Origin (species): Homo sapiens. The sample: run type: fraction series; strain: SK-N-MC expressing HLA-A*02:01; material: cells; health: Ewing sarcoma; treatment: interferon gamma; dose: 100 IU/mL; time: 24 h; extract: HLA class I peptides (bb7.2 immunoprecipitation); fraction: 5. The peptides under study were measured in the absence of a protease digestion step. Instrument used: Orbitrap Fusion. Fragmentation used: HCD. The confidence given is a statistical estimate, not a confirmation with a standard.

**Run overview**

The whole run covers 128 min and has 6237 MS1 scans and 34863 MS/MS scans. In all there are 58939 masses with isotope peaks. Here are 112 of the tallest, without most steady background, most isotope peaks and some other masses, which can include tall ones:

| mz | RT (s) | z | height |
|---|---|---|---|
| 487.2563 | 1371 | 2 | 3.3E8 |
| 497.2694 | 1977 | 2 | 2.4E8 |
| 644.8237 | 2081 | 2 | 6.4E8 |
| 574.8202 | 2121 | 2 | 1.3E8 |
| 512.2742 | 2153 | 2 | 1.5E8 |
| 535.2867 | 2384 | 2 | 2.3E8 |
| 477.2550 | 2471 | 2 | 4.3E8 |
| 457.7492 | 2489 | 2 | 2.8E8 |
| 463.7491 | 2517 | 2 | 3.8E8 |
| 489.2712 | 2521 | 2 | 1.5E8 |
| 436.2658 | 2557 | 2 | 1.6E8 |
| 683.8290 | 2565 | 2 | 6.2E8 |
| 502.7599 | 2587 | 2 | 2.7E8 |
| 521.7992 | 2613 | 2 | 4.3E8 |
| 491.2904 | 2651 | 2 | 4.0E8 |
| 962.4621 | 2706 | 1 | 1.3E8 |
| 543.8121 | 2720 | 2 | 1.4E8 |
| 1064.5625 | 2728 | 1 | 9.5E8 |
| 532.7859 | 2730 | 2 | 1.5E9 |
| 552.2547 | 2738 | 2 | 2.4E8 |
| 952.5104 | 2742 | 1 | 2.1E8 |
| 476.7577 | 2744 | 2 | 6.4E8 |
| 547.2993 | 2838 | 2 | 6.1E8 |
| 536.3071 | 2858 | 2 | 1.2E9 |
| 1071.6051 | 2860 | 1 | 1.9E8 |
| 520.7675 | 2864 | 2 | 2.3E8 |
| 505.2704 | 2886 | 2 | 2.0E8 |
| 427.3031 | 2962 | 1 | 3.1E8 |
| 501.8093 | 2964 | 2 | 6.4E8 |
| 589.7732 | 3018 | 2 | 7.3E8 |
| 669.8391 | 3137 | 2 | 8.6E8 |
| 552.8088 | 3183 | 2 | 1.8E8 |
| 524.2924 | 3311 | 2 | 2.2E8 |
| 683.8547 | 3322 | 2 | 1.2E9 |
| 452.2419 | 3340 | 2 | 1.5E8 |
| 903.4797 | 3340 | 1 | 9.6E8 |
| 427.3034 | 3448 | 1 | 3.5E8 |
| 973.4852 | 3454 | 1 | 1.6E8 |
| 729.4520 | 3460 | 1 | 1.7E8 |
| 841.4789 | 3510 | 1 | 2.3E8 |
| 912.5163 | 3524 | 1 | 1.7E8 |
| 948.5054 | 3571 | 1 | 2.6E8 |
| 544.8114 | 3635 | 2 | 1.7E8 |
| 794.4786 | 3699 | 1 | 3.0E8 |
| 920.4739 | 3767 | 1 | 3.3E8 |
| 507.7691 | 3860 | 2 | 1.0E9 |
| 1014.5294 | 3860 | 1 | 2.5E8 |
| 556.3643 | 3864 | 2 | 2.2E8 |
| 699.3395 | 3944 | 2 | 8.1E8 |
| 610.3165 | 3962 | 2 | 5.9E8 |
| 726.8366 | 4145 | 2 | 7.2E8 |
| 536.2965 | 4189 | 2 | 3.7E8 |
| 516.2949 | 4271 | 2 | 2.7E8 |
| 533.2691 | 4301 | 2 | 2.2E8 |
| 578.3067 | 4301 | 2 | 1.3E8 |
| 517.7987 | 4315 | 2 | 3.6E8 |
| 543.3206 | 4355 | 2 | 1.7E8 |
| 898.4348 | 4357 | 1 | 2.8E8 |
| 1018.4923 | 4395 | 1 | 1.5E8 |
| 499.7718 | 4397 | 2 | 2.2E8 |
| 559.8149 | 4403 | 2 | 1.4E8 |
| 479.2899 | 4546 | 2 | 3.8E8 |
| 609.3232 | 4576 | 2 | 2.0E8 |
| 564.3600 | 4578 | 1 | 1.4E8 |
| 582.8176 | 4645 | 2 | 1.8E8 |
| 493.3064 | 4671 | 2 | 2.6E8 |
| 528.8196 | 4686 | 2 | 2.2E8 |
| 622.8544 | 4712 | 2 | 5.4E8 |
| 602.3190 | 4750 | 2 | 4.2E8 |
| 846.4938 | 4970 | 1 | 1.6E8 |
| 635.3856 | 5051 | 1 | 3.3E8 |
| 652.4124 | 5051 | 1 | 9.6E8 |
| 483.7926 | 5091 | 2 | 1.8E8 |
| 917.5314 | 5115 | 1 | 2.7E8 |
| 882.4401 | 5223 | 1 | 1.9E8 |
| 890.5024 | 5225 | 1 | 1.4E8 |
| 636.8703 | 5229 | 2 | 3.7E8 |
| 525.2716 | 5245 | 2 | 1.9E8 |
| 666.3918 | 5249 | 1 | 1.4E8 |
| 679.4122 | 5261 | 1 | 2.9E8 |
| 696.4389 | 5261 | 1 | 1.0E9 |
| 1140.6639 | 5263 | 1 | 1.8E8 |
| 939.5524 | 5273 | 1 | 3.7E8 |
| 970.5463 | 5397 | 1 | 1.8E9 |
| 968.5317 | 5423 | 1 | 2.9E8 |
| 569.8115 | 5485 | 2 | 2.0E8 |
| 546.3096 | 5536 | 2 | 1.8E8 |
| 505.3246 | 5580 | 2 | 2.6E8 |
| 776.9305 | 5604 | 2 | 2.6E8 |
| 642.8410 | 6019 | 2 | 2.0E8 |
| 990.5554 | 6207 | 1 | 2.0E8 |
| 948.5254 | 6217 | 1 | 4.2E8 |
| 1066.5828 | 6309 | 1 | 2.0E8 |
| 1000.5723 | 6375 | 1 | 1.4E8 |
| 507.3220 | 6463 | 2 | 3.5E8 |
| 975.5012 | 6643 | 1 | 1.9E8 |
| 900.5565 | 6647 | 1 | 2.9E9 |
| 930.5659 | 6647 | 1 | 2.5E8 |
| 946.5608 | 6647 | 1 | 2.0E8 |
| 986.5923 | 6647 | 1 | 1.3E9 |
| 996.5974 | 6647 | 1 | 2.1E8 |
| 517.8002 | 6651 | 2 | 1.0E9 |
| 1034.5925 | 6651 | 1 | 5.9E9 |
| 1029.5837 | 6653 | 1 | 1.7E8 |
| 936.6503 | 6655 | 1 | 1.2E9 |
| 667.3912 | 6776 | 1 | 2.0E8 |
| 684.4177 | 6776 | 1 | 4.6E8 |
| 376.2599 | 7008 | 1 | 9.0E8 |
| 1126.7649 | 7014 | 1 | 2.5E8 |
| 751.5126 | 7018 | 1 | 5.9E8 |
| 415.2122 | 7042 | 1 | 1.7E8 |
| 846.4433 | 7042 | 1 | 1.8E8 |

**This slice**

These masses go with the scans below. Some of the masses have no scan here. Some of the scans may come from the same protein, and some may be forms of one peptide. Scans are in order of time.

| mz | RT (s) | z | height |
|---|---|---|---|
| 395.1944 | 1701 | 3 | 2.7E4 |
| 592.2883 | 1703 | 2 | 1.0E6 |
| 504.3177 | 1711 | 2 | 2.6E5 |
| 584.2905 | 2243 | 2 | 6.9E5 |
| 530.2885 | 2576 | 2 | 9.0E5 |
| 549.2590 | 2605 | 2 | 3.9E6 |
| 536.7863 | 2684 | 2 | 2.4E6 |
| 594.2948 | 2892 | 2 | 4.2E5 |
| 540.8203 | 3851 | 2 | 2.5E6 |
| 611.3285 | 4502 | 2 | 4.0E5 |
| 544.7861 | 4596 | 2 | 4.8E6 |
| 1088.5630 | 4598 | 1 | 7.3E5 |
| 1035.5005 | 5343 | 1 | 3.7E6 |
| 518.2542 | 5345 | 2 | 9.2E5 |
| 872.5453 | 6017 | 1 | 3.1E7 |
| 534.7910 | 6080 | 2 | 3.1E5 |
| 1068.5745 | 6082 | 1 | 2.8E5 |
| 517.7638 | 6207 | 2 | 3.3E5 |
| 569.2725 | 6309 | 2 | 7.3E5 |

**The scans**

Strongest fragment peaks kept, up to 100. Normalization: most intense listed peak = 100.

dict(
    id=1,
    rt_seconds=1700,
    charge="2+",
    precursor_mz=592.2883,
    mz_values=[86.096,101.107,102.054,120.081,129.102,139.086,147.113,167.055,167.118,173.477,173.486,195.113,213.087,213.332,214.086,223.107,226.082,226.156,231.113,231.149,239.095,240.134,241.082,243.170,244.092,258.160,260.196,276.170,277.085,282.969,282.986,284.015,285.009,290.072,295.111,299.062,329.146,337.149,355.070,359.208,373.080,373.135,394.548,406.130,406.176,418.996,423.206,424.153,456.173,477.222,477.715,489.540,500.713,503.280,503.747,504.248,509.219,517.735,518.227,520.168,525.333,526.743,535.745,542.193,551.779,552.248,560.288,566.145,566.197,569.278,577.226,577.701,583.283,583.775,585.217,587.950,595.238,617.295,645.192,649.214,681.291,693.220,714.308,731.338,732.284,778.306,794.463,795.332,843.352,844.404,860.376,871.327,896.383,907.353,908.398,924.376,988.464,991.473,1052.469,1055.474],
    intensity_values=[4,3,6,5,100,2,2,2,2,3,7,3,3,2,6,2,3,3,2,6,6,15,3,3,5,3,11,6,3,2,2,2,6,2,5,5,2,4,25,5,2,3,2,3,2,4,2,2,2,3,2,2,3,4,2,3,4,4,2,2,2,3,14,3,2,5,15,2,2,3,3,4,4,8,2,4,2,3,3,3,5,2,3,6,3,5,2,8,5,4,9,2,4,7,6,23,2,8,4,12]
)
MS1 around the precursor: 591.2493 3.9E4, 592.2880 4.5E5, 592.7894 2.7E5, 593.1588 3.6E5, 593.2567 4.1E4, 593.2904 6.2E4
Fragment annotation: 260.196 [y2 +KL]; 503.280 [y4 +NE]; 908.398 [y7 +M(ox)EE]; 1055.474 [y8 +F]; 276.170 [b2 +KF]; 423.206 [b3 +M(ox)]; 552.248 [b4 +E]; 681.291 [b5 +E]; 795.332 [b6 +N]; 924.376 [b7 +E]; 1052.469 [b8 +K]; 526.743 [b8(2+)]; 243.170 [y2-NH3]; 844.404 [y7-CH4SO]; 991.473 [y8-CH4SO]; 258.160 [b2-H2O]; 359.208 [b3-CH4SO]; 406.176 [b3-NH3]; 617.295 [b5-CH4SO]; 731.338 [b6-CH4SO]; 778.306 [b6-NH3]; 860.376 [b7-CH4SO]; 907.353 [b7-NH3]; 517.735 [b8-H2O(2+)]; 518.227 [b8-NH3(2+)]; 101.107 [a1]; 896.383 [a7]; 560.288 [parent-CH4SO(2+)]; 583.283 [parent-H2O(2+)]; 583.775 [parent-NH3(2+)]; 373.135 [EEN internal]; 406.130 [M(ox)EE internal]; 424.153 [FM(ox)E internal]; 520.168 [M(ox)EEN internal]; 86.096 [imm(L/I)]; 102.054 [imm(E)]; 120.081 [imm(F)]
Candidates, best first:
* KFM(ox)EENEKL [0.99]
Protein: B-cell receptor-associated protein 29 (BCAP29, Q9UHQ4)

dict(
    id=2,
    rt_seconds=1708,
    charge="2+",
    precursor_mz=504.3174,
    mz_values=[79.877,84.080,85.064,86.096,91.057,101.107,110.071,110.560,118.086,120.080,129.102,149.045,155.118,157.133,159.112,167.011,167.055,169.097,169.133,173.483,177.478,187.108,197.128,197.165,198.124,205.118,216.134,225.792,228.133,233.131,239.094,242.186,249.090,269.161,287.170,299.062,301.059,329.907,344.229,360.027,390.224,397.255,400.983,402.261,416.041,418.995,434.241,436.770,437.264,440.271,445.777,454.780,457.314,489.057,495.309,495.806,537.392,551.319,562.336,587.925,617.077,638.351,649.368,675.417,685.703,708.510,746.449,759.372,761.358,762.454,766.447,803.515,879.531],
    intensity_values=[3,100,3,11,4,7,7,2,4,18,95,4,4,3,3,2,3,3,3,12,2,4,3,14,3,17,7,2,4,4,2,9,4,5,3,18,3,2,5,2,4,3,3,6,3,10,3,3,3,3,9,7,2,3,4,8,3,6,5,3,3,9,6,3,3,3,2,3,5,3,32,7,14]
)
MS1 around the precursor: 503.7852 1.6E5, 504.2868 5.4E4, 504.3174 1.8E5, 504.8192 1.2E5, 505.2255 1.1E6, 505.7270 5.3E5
Fragment annotation: 118.086 [y1 +V]; 205.118 [y2 +S]; 551.319 [y5 +KAF]; 638.351 [y6 +S]; 766.447 [y7 +K]; 879.531 [y8 +I]; 440.271 [y8(2+)]; 242.186 [b2 +KI]; 457.314 [b4 +KS]; 803.515 [b7 +KAF]; 402.261 [b7(2+)]; 445.777 [b8(2+) +S]; 187.108 [y2-H2O]; 436.770 [b8-H2O(2+)]; 437.264 [b8-NH3(2+)]; 101.107 [a1]; 495.309 [parent-H2O(2+)]; 495.806 [parent-NH3(2+)]; 269.161 [SKA-H2O internal]; 287.170 [SKA internal]; 344.229 [KSK internal]; 434.241 [SKAF internal]; 84.080 [imm(K-NH3)]; 86.096 [imm(L/I)]; 120.080 [imm(F)]
Candidates, best first:
* KIKSKAFSV [0.99]
Protein: snRNA-activating protein complex subunit 1 (SNAPC1, Q16533)

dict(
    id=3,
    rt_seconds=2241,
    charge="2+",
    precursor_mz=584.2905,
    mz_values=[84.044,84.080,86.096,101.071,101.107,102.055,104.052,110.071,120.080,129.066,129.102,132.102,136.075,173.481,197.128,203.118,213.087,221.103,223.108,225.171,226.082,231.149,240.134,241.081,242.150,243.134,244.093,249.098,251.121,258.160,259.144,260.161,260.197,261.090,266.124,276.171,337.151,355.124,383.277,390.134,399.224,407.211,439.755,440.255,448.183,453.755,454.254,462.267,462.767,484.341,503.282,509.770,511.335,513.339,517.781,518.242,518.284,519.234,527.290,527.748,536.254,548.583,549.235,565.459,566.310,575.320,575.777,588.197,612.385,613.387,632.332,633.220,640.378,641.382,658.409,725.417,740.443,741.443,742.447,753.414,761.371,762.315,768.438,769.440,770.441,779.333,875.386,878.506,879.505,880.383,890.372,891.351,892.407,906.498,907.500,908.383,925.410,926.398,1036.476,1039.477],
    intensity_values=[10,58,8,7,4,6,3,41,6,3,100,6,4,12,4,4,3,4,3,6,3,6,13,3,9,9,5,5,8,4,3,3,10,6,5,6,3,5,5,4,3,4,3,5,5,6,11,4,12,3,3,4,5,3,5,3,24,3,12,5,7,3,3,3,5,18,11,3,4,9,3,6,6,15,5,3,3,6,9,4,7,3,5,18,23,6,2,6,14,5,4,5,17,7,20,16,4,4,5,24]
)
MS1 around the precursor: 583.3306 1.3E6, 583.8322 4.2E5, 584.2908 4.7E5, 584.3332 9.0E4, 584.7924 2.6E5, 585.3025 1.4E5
Against scan 1, this peptide measures about 16.00 Da lighter. Recurring here: scan 1's b2, y2 and y4. Moved by the same mass: scan 1's b3 to 407.211, b4 to 536.254, b6 to 779.333, b7 to 908.383, b8 to 1036.476.
Fragment annotation: 132.102 [y1 +L]; 260.197 [y2 +K]; 503.282 [y4 +NE]; 761.371 [y6 +EE]; 892.407 [y7 +M]; 1039.477 [y8 +F]; 276.171 [b2 +KF]; 407.211 [b3 +M]; 536.254 [b4 +E]; 779.333 [b6 +EN]; 908.383 [b7 +E]; 1036.476 [b8 +K]; 875.386 [y7-NH3]; 258.160 [b2-H2O]; 259.144 [b2-NH3]; 518.242 [b4-H2O]; 762.315 [b6-NH3]; 890.372 [b7-H2O]; 891.351 [b7-NH3]; 101.107 [a1]; 880.383 [a7]; 575.777 [parent-NH3(2+)]; 390.134 [MEE internal]; 84.044 [imm(E-H2O)]; 84.080 [imm(K-NH3)]; 86.096 [imm(L/I)]; 102.055 [imm(E)]; 104.052 [imm(M)]; 120.080 [imm(F)]
Candidates, best first:
* KFMEENEKL [0.99]
Protein: B-cell receptor-associated protein 29 (BCAP29, Q9UHQ4)
Probable co-eluting peptide: RLLQEQHQL [z=2] - 260.161 [y2]; 383.277 [b3]; 511.335 [b4]; 640.378 [b5]; 768.438 [b6]

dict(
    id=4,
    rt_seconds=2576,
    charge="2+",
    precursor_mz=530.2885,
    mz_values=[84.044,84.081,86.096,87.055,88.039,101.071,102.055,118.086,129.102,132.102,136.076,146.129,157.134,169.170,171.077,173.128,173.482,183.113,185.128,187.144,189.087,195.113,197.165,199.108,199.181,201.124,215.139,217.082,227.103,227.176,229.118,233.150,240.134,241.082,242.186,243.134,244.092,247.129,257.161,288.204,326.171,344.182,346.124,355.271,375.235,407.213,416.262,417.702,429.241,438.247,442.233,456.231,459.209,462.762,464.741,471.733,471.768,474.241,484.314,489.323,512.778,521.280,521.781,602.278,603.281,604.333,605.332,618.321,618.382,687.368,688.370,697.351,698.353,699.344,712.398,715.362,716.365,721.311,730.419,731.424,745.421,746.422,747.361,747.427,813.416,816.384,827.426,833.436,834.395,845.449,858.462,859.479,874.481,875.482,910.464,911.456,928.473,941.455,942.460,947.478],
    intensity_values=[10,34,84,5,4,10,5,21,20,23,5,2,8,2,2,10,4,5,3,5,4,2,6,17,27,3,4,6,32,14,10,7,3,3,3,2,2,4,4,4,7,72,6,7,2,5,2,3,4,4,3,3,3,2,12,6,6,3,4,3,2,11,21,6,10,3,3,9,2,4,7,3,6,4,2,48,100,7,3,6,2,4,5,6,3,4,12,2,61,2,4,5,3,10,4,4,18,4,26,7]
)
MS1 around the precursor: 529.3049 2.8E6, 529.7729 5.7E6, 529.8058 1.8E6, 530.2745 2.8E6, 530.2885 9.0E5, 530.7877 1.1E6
Fragment annotation: 132.102 [y1 +I]; 233.150 [y2 +T]; 242.186 [b2 +KL]; 355.271 [b3 +I]; 484.314 [b4 +E]; 712.398 [b6 +NN]; 827.426 [b7 +D]; 928.473 [b8 +T]; 464.741 [b8(2+)]; 215.139 [y2-H2O]; 910.464 [b8-H2O]; 456.231 [b8-NH3(2+)]; 521.280 [parent-H2O(2+)]; 84.044 [imm(E-H2O)]; 84.081 [imm(K-NH3)]; 86.096 [imm(L/I)]; 87.055 [imm(N)]; 88.039 [imm(D)]; 102.055 [imm(E)]
Candidates, best first:
* KLIENNDTI [0.99]
Protein: Serine protease FAM111A (FAM111A, Q96PZ2)
Probable co-eluting peptide: KQSEEIPEV [z=2] - 118.086 [y1]; 247.129 [y2]; 257.161 [b2]; 344.182 [y3]; 602.278 [b5]; 715.362 [b6]; 941.455 [b8]

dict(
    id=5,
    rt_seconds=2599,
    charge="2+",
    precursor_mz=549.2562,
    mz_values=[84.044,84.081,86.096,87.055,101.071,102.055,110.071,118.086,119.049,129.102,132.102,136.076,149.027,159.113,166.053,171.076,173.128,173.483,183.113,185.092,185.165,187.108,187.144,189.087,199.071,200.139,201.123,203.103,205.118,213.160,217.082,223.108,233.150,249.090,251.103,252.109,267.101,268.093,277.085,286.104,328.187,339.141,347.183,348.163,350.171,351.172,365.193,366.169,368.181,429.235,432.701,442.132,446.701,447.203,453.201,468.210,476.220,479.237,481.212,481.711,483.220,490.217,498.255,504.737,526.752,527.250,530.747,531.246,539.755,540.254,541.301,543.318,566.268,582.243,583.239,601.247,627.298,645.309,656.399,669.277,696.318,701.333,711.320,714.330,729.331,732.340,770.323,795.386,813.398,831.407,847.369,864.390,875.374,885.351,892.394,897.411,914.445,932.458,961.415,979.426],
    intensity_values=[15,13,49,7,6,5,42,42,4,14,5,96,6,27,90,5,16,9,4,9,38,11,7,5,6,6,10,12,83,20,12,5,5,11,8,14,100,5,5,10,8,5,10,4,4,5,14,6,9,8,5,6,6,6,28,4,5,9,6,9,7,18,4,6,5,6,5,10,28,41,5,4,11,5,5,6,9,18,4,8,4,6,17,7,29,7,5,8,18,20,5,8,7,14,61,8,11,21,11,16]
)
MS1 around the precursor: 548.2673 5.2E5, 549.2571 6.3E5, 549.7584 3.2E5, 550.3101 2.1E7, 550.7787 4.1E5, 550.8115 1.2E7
Fragment annotation: 166.053 [y1 +M(ox)]; 267.101 [y2 +T]; 366.169 [y3 +V]; 453.201 [y4 +S]; 582.243 [y5 +E]; 669.277 [y6 +S]; 770.323 [y7 +T]; 885.351 [y8 +D]; 213.160 [b2 +VL]; 328.187 [b3 +D]; 429.235 [b4 +T]; 645.309 [b6 +SE]; 732.340 [b7 +S]; 831.407 [b8 +V]; 932.458 [b9 +T]; 203.103 [y2-CH4SO]; 249.090 [y2-H2O]; 498.255 [b5-H2O]; 627.298 [b6-H2O]; 714.330 [b7-H2O]; 813.398 [b8-H2O]; 914.445 [b9-H2O]; 185.165 [a2]; 540.254 [parent-H2O(2+)]; 84.044 [imm(E-H2O)]; 86.096 [imm(L/I)]; 102.055 [imm(E)]
Candidates, best first:
* VLDTSESVTM(ox) [0.99]
Protein: Collagen alpha-2(VI) chain (COL6A2, P12110)
Probable co-eluting peptide: NLHNSYYSV [z=2] - 118.086 [y1]; 205.118 [y2]; 365.193 [b3]; 368.181 [y3]; 479.237 [b4]; 531.246 [y4]; 566.268 [b5]; 729.331 [b6]; 892.394 [b7]; 979.426 [b8]

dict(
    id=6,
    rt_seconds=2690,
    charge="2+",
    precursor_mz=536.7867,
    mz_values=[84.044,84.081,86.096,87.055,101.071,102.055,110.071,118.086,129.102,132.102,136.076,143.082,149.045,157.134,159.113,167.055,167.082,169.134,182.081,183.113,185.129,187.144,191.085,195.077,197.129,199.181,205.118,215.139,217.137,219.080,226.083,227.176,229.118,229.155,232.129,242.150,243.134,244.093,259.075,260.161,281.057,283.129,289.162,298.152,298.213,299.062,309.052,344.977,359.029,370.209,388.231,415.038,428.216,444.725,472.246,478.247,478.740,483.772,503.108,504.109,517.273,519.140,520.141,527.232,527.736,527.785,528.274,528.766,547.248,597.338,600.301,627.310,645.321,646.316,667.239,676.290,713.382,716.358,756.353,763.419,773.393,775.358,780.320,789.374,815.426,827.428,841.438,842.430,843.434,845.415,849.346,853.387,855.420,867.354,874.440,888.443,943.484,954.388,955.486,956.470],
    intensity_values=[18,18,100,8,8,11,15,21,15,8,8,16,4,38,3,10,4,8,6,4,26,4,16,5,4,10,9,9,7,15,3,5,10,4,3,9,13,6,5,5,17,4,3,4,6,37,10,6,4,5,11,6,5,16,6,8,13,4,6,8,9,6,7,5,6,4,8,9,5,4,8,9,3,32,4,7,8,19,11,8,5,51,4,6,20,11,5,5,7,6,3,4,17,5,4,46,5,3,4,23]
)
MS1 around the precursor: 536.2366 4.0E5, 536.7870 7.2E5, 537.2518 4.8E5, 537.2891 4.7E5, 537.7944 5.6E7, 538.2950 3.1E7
Fragment annotation: 118.086 [y1 +V]; 388.231 [y3 +NR]; 517.273 [y4 +E]; 646.316 [y5 +E]; 775.358 [y6 +E]; 888.443 [y7 +L]; 444.725 [y7(2+)]; 185.129 [b2 +AL]; 298.213 [b3 +L]; 955.486 [b8]; 478.247 [b8(2+)]; 157.134 [a2]; 527.785 [parent-H2O(2+)]; 528.274 [parent-NH3(2+)]; 84.044 [imm(E-H2O)]; 86.096 [imm(L/I)]; 87.055 [imm(N)]; 102.055 [imm(E)]
Candidates, best first:
* ALLEEENRV [0.98]
Protein: Plexin-B2 (PLXNB2, O15031)
Probable co-eluting peptide: SMVESELHAA [z=2] - 219.080 [b2]; 298.152 [y3]; 627.310 [y6]; 756.353 [y7]; 855.420 [y8]

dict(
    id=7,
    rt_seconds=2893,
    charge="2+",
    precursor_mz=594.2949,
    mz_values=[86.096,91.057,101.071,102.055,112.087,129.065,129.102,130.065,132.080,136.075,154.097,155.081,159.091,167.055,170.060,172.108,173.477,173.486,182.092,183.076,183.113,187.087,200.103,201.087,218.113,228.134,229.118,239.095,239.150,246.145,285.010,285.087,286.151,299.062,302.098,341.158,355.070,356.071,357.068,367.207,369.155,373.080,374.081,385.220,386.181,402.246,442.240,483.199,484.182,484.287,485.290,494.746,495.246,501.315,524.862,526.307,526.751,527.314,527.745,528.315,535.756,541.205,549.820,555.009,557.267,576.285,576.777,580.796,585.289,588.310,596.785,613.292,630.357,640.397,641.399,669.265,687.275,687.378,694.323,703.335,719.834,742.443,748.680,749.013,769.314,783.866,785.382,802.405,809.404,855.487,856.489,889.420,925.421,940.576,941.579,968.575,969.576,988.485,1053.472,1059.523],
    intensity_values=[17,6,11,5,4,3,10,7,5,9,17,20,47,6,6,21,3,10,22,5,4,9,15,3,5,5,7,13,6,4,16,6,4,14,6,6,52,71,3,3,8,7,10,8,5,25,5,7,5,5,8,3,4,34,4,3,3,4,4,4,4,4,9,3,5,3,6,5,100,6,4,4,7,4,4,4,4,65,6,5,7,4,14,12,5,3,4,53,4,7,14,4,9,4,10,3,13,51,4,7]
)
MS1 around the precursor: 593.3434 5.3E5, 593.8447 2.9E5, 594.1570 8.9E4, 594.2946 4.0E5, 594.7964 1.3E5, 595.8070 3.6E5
Fragment annotation: 246.145 [y2 +QV]; 402.246 [y3 +R]; 501.315 [y4 +V]; 630.357 [y5 +E]; 687.378 [y6 +G]; 802.405 [y7 +D]; 988.485 [y8 +W]; 494.746 [y8(2+)]; 1059.523 [y9 +A]; 200.103 [b2 +QA]; 386.181 [b3 +W]; 687.275 [b6 +DGE]; 535.756 [b9(2+) +VRQ]; 228.134 [y2-H2O]; 229.118 [y2-NH3]; 385.220 [y3-NH3]; 484.287 [y4-NH3]; 785.382 [y7-NH3]; 182.092 [b2-H2O]; 183.076 [b2-NH3]; 369.155 [b3-NH3]; 483.199 [b4-H2O]; 484.182 [b4-NH3]; 541.205 [b5-NH3]; 669.265 [b6-H2O]; 769.314 [b7-NH3]; 925.421 [b8-NH3]; 1053.472 [b9-NH3]; 526.751 [b9-H2O(2+)]; 101.071 [a1]; 172.108 [a2]; 585.289 [parent-H2O(2+)]; 302.098 [DGE internal]; 442.240 [GEVR internal]; 102.055 [imm(E)]; 112.087 [imm(R-NH3)]; 159.091 [imm(W)]; 495.246 [y8(2+) 13C]
Candidates, best first:
* QAWDGEVRQV [0.99]
Protein: Ubiquitin carboxyl-terminal hydrolase 5 (USP5, P45974)

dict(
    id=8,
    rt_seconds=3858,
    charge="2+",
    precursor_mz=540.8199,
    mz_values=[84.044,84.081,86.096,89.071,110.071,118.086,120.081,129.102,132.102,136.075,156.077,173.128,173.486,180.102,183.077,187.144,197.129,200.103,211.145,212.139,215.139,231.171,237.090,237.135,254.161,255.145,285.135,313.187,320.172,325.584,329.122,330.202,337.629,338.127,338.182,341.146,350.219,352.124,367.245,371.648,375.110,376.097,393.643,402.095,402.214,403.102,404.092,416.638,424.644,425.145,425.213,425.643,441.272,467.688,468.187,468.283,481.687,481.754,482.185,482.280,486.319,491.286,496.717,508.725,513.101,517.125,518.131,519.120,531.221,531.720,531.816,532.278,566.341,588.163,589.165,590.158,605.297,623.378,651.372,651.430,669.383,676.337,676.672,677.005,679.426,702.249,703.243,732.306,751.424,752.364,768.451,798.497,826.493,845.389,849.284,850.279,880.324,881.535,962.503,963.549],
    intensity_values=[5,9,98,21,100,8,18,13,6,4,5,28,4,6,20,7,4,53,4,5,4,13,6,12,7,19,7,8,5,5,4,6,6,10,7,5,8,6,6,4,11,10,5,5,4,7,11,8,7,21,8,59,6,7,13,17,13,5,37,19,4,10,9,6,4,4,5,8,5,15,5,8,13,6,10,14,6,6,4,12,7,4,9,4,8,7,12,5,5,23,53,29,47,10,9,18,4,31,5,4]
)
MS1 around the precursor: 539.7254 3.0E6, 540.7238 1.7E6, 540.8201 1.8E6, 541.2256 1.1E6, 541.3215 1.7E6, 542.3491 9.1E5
Fragment annotation: 118.086 [y1 +V]; 255.145 [y2 +H]; 402.214 [y3 +F]; 768.451 [y6 +PRI]; 881.535 [y7 +L]; 441.272 [y7(2+)]; 200.103 [b2 +AQ]; 313.187 [b3 +L]; 566.341 [b5 +PR]; 679.426 [b6 +I]; 826.493 [b7 +F]; 963.549 [b8 +H]; 482.280 [b8(2+)]; 237.135 [y2-H2O]; 751.424 [y6-NH3]; 183.077 [b2-NH3]; 651.430 [a6]; 798.497 [a7]; 531.816 [parent-H2O(2+)]; 211.145 [LP internal]; 254.161 [PR internal]; 285.135 [FH internal]; 367.245 [LPR internal]; 651.372 [PRIFH internal]; 84.044 [imm(Q-NH3)]; 86.096 [imm(L/I)]; 110.071 [imm(H)]; 120.081 [imm(F)]
Candidates, best first:
* AQLPRIFHV [0.99]
Protein: Phosphoenolpyruvate carboxykinase [GTP], mitochondrial (PCK2, Q16822)

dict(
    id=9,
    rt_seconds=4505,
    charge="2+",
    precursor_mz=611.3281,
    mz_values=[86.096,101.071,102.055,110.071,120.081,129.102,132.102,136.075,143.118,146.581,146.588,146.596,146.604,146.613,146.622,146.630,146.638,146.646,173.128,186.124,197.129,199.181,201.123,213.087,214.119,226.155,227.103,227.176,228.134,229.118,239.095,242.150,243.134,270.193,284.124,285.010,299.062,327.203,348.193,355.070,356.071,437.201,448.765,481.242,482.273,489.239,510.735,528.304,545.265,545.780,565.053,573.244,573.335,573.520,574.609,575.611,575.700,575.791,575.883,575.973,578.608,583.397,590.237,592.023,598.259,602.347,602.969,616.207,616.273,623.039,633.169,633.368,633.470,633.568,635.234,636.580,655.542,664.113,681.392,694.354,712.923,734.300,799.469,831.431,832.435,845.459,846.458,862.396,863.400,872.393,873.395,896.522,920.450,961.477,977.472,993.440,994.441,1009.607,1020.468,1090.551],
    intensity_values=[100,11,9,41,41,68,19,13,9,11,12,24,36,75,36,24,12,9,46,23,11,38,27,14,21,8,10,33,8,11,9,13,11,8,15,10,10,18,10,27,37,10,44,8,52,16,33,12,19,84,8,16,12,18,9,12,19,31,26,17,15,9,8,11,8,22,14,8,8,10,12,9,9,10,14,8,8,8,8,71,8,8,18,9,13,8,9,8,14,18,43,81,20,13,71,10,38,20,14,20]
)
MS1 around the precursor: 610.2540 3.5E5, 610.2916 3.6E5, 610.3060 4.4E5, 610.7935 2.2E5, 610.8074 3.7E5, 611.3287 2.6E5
Fragment annotation: 132.102 [y1 +L]; 528.304 [y5]; 270.193 [b2 +RL]; 482.273 [b4 +PD]; 694.354 [b6 +PD]; 920.450 [b8 +PE]; 977.472 [b9 +G]; 489.239 [b9(2+)]; 1090.551 [b10 +L]; 545.780 [b10(2+)]; 227.176 [y2-H2O]; 284.124 [PEG internal]; 86.096 [imm(L/I)]; 102.055 [imm(E)]
Candidates, best first:
* RLPDPDPEGLL [0.99]
Protein: Homeobox protein SIX5 (SIX5, Q8N196)

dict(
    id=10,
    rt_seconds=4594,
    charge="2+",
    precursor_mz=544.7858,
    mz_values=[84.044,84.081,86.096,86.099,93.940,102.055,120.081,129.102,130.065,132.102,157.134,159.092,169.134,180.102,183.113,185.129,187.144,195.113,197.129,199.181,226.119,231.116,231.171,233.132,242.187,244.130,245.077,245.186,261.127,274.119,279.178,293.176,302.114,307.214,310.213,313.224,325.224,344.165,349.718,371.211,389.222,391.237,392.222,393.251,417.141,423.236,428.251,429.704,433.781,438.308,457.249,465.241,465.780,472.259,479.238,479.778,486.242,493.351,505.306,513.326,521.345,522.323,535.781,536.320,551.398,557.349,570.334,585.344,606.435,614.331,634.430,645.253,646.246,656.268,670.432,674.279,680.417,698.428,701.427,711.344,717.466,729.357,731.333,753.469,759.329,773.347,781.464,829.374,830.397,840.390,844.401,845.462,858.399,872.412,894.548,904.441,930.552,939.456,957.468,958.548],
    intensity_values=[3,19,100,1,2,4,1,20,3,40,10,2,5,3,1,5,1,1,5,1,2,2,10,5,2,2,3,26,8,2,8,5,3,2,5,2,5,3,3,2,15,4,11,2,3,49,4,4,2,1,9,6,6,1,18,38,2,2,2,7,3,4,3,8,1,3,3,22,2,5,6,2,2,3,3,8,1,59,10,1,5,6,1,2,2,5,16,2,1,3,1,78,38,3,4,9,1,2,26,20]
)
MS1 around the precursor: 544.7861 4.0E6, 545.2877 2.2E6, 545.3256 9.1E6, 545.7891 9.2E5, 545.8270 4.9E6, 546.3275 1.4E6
Fragment annotation: 132.102 [y1 +L]; 231.171 [y2 +V]; 904.441 [y7]; 185.129 [b2 +AL]; 313.224 [b3 +K]; 428.251 [b4 +D]; 614.331 [b5 +W]; 729.357 [b6 +D]; 858.399 [b7 +E]; 429.704 [b7(2+)]; 957.468 [b8 +V]; 479.238 [b8(2+)]; 711.344 [b6-H2O]; 840.390 [b7-H2O]; 939.456 [b8-H2O]; 157.134 [a2]; 535.781 [parent-H2O(2+)]; 417.141 [DWD internal]; 84.044 [imm(E-H2O)]; 84.081 [imm(K-NH3)]; 86.096 [imm(L/I)]; 102.055 [imm(E)]; 159.092 [imm(W)]
Candidates, best first:
* ALKDWDEVL [0.99]
Protein: snRNA-activating protein complex subunit 1 (SNAPC1, Q16533)

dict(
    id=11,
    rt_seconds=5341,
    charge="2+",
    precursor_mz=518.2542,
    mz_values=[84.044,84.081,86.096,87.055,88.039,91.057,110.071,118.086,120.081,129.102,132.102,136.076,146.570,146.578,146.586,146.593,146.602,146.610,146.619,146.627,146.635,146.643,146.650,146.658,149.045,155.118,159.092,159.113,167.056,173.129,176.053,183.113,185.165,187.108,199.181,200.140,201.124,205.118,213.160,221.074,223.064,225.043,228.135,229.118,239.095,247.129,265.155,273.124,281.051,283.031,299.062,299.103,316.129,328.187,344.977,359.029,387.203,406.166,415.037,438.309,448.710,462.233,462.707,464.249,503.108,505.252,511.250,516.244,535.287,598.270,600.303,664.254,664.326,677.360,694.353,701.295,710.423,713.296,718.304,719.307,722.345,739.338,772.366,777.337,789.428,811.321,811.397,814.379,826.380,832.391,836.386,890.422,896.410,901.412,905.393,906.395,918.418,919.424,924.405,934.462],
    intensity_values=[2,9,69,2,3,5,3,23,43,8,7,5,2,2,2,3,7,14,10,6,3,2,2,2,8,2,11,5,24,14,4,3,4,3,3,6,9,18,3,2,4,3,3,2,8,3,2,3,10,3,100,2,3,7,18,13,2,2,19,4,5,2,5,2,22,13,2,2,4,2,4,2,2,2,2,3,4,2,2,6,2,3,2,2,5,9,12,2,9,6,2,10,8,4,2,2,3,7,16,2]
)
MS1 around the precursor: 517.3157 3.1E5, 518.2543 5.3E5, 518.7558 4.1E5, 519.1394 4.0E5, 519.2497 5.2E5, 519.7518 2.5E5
Fragment annotation: 118.086 [y1 +V]; 205.118 [y2 +S]; 201.124 [b2 +SL]; 387.203 [b3 +W]; 516.244 [b4 +E]; 718.304 [b6 +SD]; 918.418 [b8 +IS]; 187.108 [y2-H2O]; 183.113 [b2-H2O]; 173.129 [a2]; 890.422 [a8]; 84.044 [imm(E-H2O)]; 86.096 [imm(L/I)]; 88.039 [imm(D)]; 159.092 [imm(W)]
Candidates, best first:
* SLWESDISV [0.99]
Protein: E3 ubiquitin-protein ligase E3D (UBE3D, Q7Z6J8)

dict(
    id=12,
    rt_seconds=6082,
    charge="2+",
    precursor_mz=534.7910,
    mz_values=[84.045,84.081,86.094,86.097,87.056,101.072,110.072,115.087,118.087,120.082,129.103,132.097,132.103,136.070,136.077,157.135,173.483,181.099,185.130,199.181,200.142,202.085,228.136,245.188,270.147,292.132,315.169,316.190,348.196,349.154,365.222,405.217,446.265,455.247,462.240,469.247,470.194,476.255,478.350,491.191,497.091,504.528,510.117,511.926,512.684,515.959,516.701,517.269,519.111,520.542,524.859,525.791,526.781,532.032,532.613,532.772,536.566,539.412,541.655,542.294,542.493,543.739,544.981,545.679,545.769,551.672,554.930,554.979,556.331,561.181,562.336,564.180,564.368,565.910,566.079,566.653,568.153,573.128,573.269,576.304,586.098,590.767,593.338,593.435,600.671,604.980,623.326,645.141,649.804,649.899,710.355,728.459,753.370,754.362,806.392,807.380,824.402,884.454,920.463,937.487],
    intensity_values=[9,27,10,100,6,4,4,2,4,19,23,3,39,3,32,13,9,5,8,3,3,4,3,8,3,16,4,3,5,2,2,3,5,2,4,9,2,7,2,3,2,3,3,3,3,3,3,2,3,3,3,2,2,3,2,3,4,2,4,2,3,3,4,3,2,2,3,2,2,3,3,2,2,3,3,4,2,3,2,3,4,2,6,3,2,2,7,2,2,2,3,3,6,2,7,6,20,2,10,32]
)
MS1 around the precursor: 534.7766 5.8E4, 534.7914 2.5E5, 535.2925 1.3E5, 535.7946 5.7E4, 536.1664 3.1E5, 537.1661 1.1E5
Fragment annotation: 132.103 [y1 +L]; 245.188 [y2 +L]; 446.265 [y4 +SN]; 593.338 [y5 +F]; 884.454 [y7 +YQ]; 185.130 [b2 +AL]; 348.196 [b3 +Y]; 476.255 [b4 +Q]; 623.326 [b5 +F]; 710.355 [b6 +S]; 824.402 [b7 +N]; 937.487 [b8 +L]; 576.304 [y5-NH3]; 806.392 [b7-H2O]; 807.380 [b7-NH3]; 920.463 [b8-NH3]; 157.135 [a2]; 525.791 [parent-H2O(2+)]; 200.142 [NL-CO internal]; 202.085 [SN internal]; 228.136 [NL internal]; 292.132 [YQ internal]; 315.169 [SNL internal]; 349.154 [FSN internal]; 405.217 [LYQ internal]; 462.240 [FSNL internal]; 84.045 [imm(Q-NH3)]; 86.097 [imm(L/I)]; 87.056 [imm(N)]; 101.072 [imm(Q)]; 120.082 [imm(F)]; 136.077 [imm(Y)]
Candidates, best first:
* ALYQFSNLL [0.99]
Protein: Plexin-B2 (PLXNB2, O15031)

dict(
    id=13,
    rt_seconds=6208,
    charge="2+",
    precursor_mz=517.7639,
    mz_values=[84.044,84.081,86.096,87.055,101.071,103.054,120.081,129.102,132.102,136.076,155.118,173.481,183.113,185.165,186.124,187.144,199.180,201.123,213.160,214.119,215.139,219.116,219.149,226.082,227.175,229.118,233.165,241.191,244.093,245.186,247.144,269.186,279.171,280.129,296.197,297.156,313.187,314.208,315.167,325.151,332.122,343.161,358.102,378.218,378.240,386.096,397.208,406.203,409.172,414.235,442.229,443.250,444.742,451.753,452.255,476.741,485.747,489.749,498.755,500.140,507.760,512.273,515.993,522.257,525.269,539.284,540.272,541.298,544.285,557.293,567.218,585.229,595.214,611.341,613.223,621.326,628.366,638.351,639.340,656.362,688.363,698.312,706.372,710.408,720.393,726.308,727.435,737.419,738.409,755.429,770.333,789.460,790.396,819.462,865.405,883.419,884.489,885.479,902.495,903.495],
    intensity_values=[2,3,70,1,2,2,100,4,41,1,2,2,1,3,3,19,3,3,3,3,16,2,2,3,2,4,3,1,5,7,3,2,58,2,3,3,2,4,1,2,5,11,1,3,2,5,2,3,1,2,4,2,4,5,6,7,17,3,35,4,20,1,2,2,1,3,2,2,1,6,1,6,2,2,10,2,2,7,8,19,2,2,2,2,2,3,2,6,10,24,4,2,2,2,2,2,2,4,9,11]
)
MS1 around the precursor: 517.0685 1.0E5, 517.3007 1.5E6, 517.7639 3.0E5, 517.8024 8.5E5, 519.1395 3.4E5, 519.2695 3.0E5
Fragment annotation: 132.102 [y1 +L]; 201.123 [b2 +SL]; 314.208 [b3 +L]; 557.293 [b5 +NE]; 215.139 [y2-H2O]; 183.113 [b2-H2O]; 296.197 [b3-H2O]; 539.284 [b5-H2O]; 540.272 [b5-NH3]; 84.044 [imm(E-H2O)]; 86.096 [imm(L/I)]; 87.055 [imm(N)]
Candidates, best first:
* SLLNEMNTL [0.80]
* another sequence or form [0.20]
Protein: Bestrophin-1 (BEST1, O76090), if the peptide is right

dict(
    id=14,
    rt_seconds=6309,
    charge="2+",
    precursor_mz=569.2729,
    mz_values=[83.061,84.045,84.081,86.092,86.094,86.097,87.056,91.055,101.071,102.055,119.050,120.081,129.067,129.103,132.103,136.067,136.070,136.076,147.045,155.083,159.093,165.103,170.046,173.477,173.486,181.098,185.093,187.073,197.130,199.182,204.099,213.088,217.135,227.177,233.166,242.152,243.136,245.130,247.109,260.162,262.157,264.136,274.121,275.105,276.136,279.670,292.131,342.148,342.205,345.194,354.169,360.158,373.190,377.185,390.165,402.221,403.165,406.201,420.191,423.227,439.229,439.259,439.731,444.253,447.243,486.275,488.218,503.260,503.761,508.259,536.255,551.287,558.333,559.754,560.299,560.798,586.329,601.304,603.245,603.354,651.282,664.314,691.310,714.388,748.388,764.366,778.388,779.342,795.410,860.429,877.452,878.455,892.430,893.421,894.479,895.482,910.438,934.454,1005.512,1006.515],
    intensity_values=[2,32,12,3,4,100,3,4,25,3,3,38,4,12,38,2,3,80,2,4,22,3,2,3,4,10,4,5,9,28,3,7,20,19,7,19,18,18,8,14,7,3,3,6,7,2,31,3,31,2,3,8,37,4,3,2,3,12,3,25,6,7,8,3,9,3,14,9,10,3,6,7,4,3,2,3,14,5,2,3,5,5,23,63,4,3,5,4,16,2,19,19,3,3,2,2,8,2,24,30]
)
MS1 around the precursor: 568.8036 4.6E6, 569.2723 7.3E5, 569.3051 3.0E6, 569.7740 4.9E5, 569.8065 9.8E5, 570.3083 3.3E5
Fragment annotation: 204.099 [y2 +NA]; 390.165 [y4 +GE]; 691.310 [y7 +PGF]; 447.243 [b3 +FLW]; 748.388 [b6 +PGF]; 934.454 [b8 +GE]; 187.073 [y2-NH3]; 233.166 [a2]; 84.045 [imm(E-H2O)]; 86.097 [imm(L/I)]; 87.056 [imm(N)]; 102.055 [imm(E)]; 120.081 [imm(F)]; 159.093 [imm(W)]
Candidates, best first:
* FLWPGFGENA [0.30]
* another sequence or form [0.70]
Protein: Phosphoenolpyruvate carboxykinase [GTP], mitochondrial (PCK2, Q16822), if the peptide is right
Probable co-eluting peptide: ILDPFQYQL [z=2] - 132.103 [y1]; 227.177 [b2]; 260.162 [y2]; 342.205 [b3]; 423.227 [y3]; 439.259 [b4]; 551.287 [y4]; 586.329 [b5]; 714.388 [b6]; 795.410 [y6]; 877.452 [b7]; 910.438 [y7]; 1005.512 [b8]

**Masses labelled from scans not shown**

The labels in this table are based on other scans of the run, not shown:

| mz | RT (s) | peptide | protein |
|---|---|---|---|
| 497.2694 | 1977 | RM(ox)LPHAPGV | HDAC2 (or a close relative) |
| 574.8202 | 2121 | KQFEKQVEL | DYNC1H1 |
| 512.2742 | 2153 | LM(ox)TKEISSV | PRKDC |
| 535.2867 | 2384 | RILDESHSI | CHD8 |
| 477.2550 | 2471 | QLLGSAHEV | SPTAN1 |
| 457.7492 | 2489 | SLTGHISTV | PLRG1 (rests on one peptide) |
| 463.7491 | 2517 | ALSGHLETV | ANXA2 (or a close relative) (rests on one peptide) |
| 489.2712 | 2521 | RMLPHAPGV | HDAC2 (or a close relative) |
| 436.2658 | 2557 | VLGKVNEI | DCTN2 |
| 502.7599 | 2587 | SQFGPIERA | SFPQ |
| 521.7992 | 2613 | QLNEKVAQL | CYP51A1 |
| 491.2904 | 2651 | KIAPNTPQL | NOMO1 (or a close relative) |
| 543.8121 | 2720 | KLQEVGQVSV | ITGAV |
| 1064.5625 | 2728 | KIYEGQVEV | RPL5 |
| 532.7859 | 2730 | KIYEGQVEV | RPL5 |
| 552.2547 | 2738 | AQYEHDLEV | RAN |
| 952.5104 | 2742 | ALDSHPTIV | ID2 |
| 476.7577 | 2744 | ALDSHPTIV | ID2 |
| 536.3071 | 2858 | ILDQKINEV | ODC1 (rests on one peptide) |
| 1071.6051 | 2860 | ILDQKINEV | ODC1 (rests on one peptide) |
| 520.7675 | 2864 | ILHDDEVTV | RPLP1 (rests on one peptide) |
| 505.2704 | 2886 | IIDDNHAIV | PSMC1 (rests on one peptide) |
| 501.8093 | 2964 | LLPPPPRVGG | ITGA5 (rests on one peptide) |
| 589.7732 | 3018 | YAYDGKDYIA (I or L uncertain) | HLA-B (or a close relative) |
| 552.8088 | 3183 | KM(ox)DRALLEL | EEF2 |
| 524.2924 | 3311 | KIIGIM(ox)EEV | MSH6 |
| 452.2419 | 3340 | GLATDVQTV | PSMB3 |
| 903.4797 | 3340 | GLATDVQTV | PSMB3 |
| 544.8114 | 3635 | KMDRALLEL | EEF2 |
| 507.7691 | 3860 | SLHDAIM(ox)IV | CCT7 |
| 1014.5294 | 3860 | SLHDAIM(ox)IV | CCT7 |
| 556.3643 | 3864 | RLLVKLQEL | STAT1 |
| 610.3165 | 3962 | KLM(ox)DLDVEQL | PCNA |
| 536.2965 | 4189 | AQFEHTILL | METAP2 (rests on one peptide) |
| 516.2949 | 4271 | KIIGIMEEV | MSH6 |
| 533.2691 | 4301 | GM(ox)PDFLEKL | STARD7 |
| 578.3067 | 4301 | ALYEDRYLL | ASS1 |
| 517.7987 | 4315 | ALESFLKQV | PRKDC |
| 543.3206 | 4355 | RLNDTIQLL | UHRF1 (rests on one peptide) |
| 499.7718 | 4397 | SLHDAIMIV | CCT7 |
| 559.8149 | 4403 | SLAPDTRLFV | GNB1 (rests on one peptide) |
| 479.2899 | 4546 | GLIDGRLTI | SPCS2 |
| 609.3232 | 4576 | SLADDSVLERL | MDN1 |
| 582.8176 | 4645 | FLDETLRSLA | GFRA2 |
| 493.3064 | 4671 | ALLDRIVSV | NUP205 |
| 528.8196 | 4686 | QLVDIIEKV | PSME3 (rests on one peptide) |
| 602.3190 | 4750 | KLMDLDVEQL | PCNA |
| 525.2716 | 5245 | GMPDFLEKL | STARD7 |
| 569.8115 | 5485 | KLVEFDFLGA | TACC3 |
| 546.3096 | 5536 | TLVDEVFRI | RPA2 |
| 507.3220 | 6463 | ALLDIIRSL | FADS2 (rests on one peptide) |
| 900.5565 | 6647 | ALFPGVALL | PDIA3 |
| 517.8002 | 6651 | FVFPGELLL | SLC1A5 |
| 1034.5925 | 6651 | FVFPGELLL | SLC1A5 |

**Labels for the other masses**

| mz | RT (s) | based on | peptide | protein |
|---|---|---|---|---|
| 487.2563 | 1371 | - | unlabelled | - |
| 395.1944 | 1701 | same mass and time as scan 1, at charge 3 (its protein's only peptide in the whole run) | KFM(ox)EENEKL | BCAP29 (rests on one peptide) |
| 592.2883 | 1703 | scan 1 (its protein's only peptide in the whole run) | KFM(ox)EENEKL | BCAP29 (rests on one peptide) |
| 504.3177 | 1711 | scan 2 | KIKSKAFSV | SNAPC1 |
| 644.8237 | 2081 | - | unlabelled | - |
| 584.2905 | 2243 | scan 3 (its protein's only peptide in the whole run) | KFMEENEKL | BCAP29 (rests on one peptide) |
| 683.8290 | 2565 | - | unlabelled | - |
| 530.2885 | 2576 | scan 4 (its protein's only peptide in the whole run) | KLIENNDTI | FAM111A (rests on one peptide) |
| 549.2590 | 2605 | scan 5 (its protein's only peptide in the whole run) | VLDTSESVTM(ox) | COL6A2 (rests on one peptide) |
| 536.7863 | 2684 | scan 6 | ALLEEENRV | PLXNB2 |
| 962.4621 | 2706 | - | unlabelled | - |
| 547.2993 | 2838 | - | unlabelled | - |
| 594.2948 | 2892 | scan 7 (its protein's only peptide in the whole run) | QAWDGEVRQV | USP5 (rests on one peptide) |
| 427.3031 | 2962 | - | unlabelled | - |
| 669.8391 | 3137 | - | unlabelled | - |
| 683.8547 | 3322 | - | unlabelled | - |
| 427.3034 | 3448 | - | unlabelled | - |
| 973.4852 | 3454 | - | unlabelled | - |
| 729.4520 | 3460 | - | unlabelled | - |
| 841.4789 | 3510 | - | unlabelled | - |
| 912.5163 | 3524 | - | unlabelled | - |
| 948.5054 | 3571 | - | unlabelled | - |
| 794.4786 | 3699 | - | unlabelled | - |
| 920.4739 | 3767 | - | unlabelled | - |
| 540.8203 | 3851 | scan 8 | AQLPRIFHV | PCK2 |
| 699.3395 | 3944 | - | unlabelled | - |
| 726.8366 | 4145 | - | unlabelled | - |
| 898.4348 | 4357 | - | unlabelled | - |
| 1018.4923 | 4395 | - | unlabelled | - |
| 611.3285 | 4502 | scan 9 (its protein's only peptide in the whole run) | RLPDPDPEGLL | SIX5 (rests on one peptide) |
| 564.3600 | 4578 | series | likely a PEG-type polymer or detergent, one of a series 44.026 Da apart in neutral mass | - |
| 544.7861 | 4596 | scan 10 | ALKDWDEVL | SNAPC1 |
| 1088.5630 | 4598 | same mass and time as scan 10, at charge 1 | ALKDWDEVL | SNAPC1 |
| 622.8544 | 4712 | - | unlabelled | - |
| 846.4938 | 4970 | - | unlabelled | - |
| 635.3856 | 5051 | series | likely a PEG-type polymer or detergent, one of a series 44.026 Da apart in neutral mass | - |
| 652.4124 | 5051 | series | likely a PEG-type polymer or detergent, one of a series 44.026 Da apart in neutral mass | - |
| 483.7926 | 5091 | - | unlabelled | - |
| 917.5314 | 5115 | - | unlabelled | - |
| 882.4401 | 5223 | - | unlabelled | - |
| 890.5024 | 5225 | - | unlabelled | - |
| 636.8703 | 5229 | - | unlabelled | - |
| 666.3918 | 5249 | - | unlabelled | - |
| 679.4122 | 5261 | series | likely a PEG-type polymer or detergent, one of a series 44.026 Da apart in neutral mass | - |
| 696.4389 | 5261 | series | likely a PEG-type polymer or detergent, one of a series 44.026 Da apart in neutral mass | - |
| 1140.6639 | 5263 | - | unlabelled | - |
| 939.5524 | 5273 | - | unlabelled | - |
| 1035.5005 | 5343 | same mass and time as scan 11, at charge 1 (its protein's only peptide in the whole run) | SLWESDISV | UBE3D (rests on one peptide) |
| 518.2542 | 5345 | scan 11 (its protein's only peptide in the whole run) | SLWESDISV | UBE3D (rests on one peptide) |
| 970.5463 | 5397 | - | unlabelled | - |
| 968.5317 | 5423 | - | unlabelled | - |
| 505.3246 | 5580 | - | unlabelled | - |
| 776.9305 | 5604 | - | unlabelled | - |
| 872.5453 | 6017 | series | likely a PEG-type polymer or detergent, one of a series 44.026 Da apart in neutral mass | - |
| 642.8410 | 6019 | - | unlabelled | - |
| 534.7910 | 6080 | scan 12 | ALYQFSNLL | PLXNB2 |
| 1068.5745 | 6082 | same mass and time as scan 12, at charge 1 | ALYQFSNLL | PLXNB2 |
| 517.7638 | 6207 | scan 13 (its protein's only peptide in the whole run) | SLLNEMNTL (uncertain) | BEST1, if the peptide is right (rests on one peptide) |
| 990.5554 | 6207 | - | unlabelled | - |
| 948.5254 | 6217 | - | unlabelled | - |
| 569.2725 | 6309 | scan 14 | FLWPGFGENA (only a guess) | PCK2, if the peptide is right |
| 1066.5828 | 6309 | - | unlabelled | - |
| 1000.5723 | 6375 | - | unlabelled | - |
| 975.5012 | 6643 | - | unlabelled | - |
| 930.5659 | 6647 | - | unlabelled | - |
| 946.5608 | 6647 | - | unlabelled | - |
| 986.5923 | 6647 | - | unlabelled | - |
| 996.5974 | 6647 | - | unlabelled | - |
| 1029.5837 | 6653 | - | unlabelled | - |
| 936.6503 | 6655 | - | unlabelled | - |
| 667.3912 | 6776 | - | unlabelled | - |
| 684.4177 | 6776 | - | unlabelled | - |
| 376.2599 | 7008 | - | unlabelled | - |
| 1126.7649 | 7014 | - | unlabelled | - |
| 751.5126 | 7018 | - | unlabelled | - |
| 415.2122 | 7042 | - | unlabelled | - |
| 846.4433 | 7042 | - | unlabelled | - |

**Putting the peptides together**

- Scans 2 and 10: 2 peptides of snRNA-activating protein complex subunit 1 (SNAPC1, Q16533). These scans cover residues 100-108 and 264-272 of its 368 residues.
- Scans 6 and 12: 2 peptides of Plexin-B2 (PLXNB2, O15031). These scans cover residues 1315-1323 and 1580-1588 of its 1838 residues.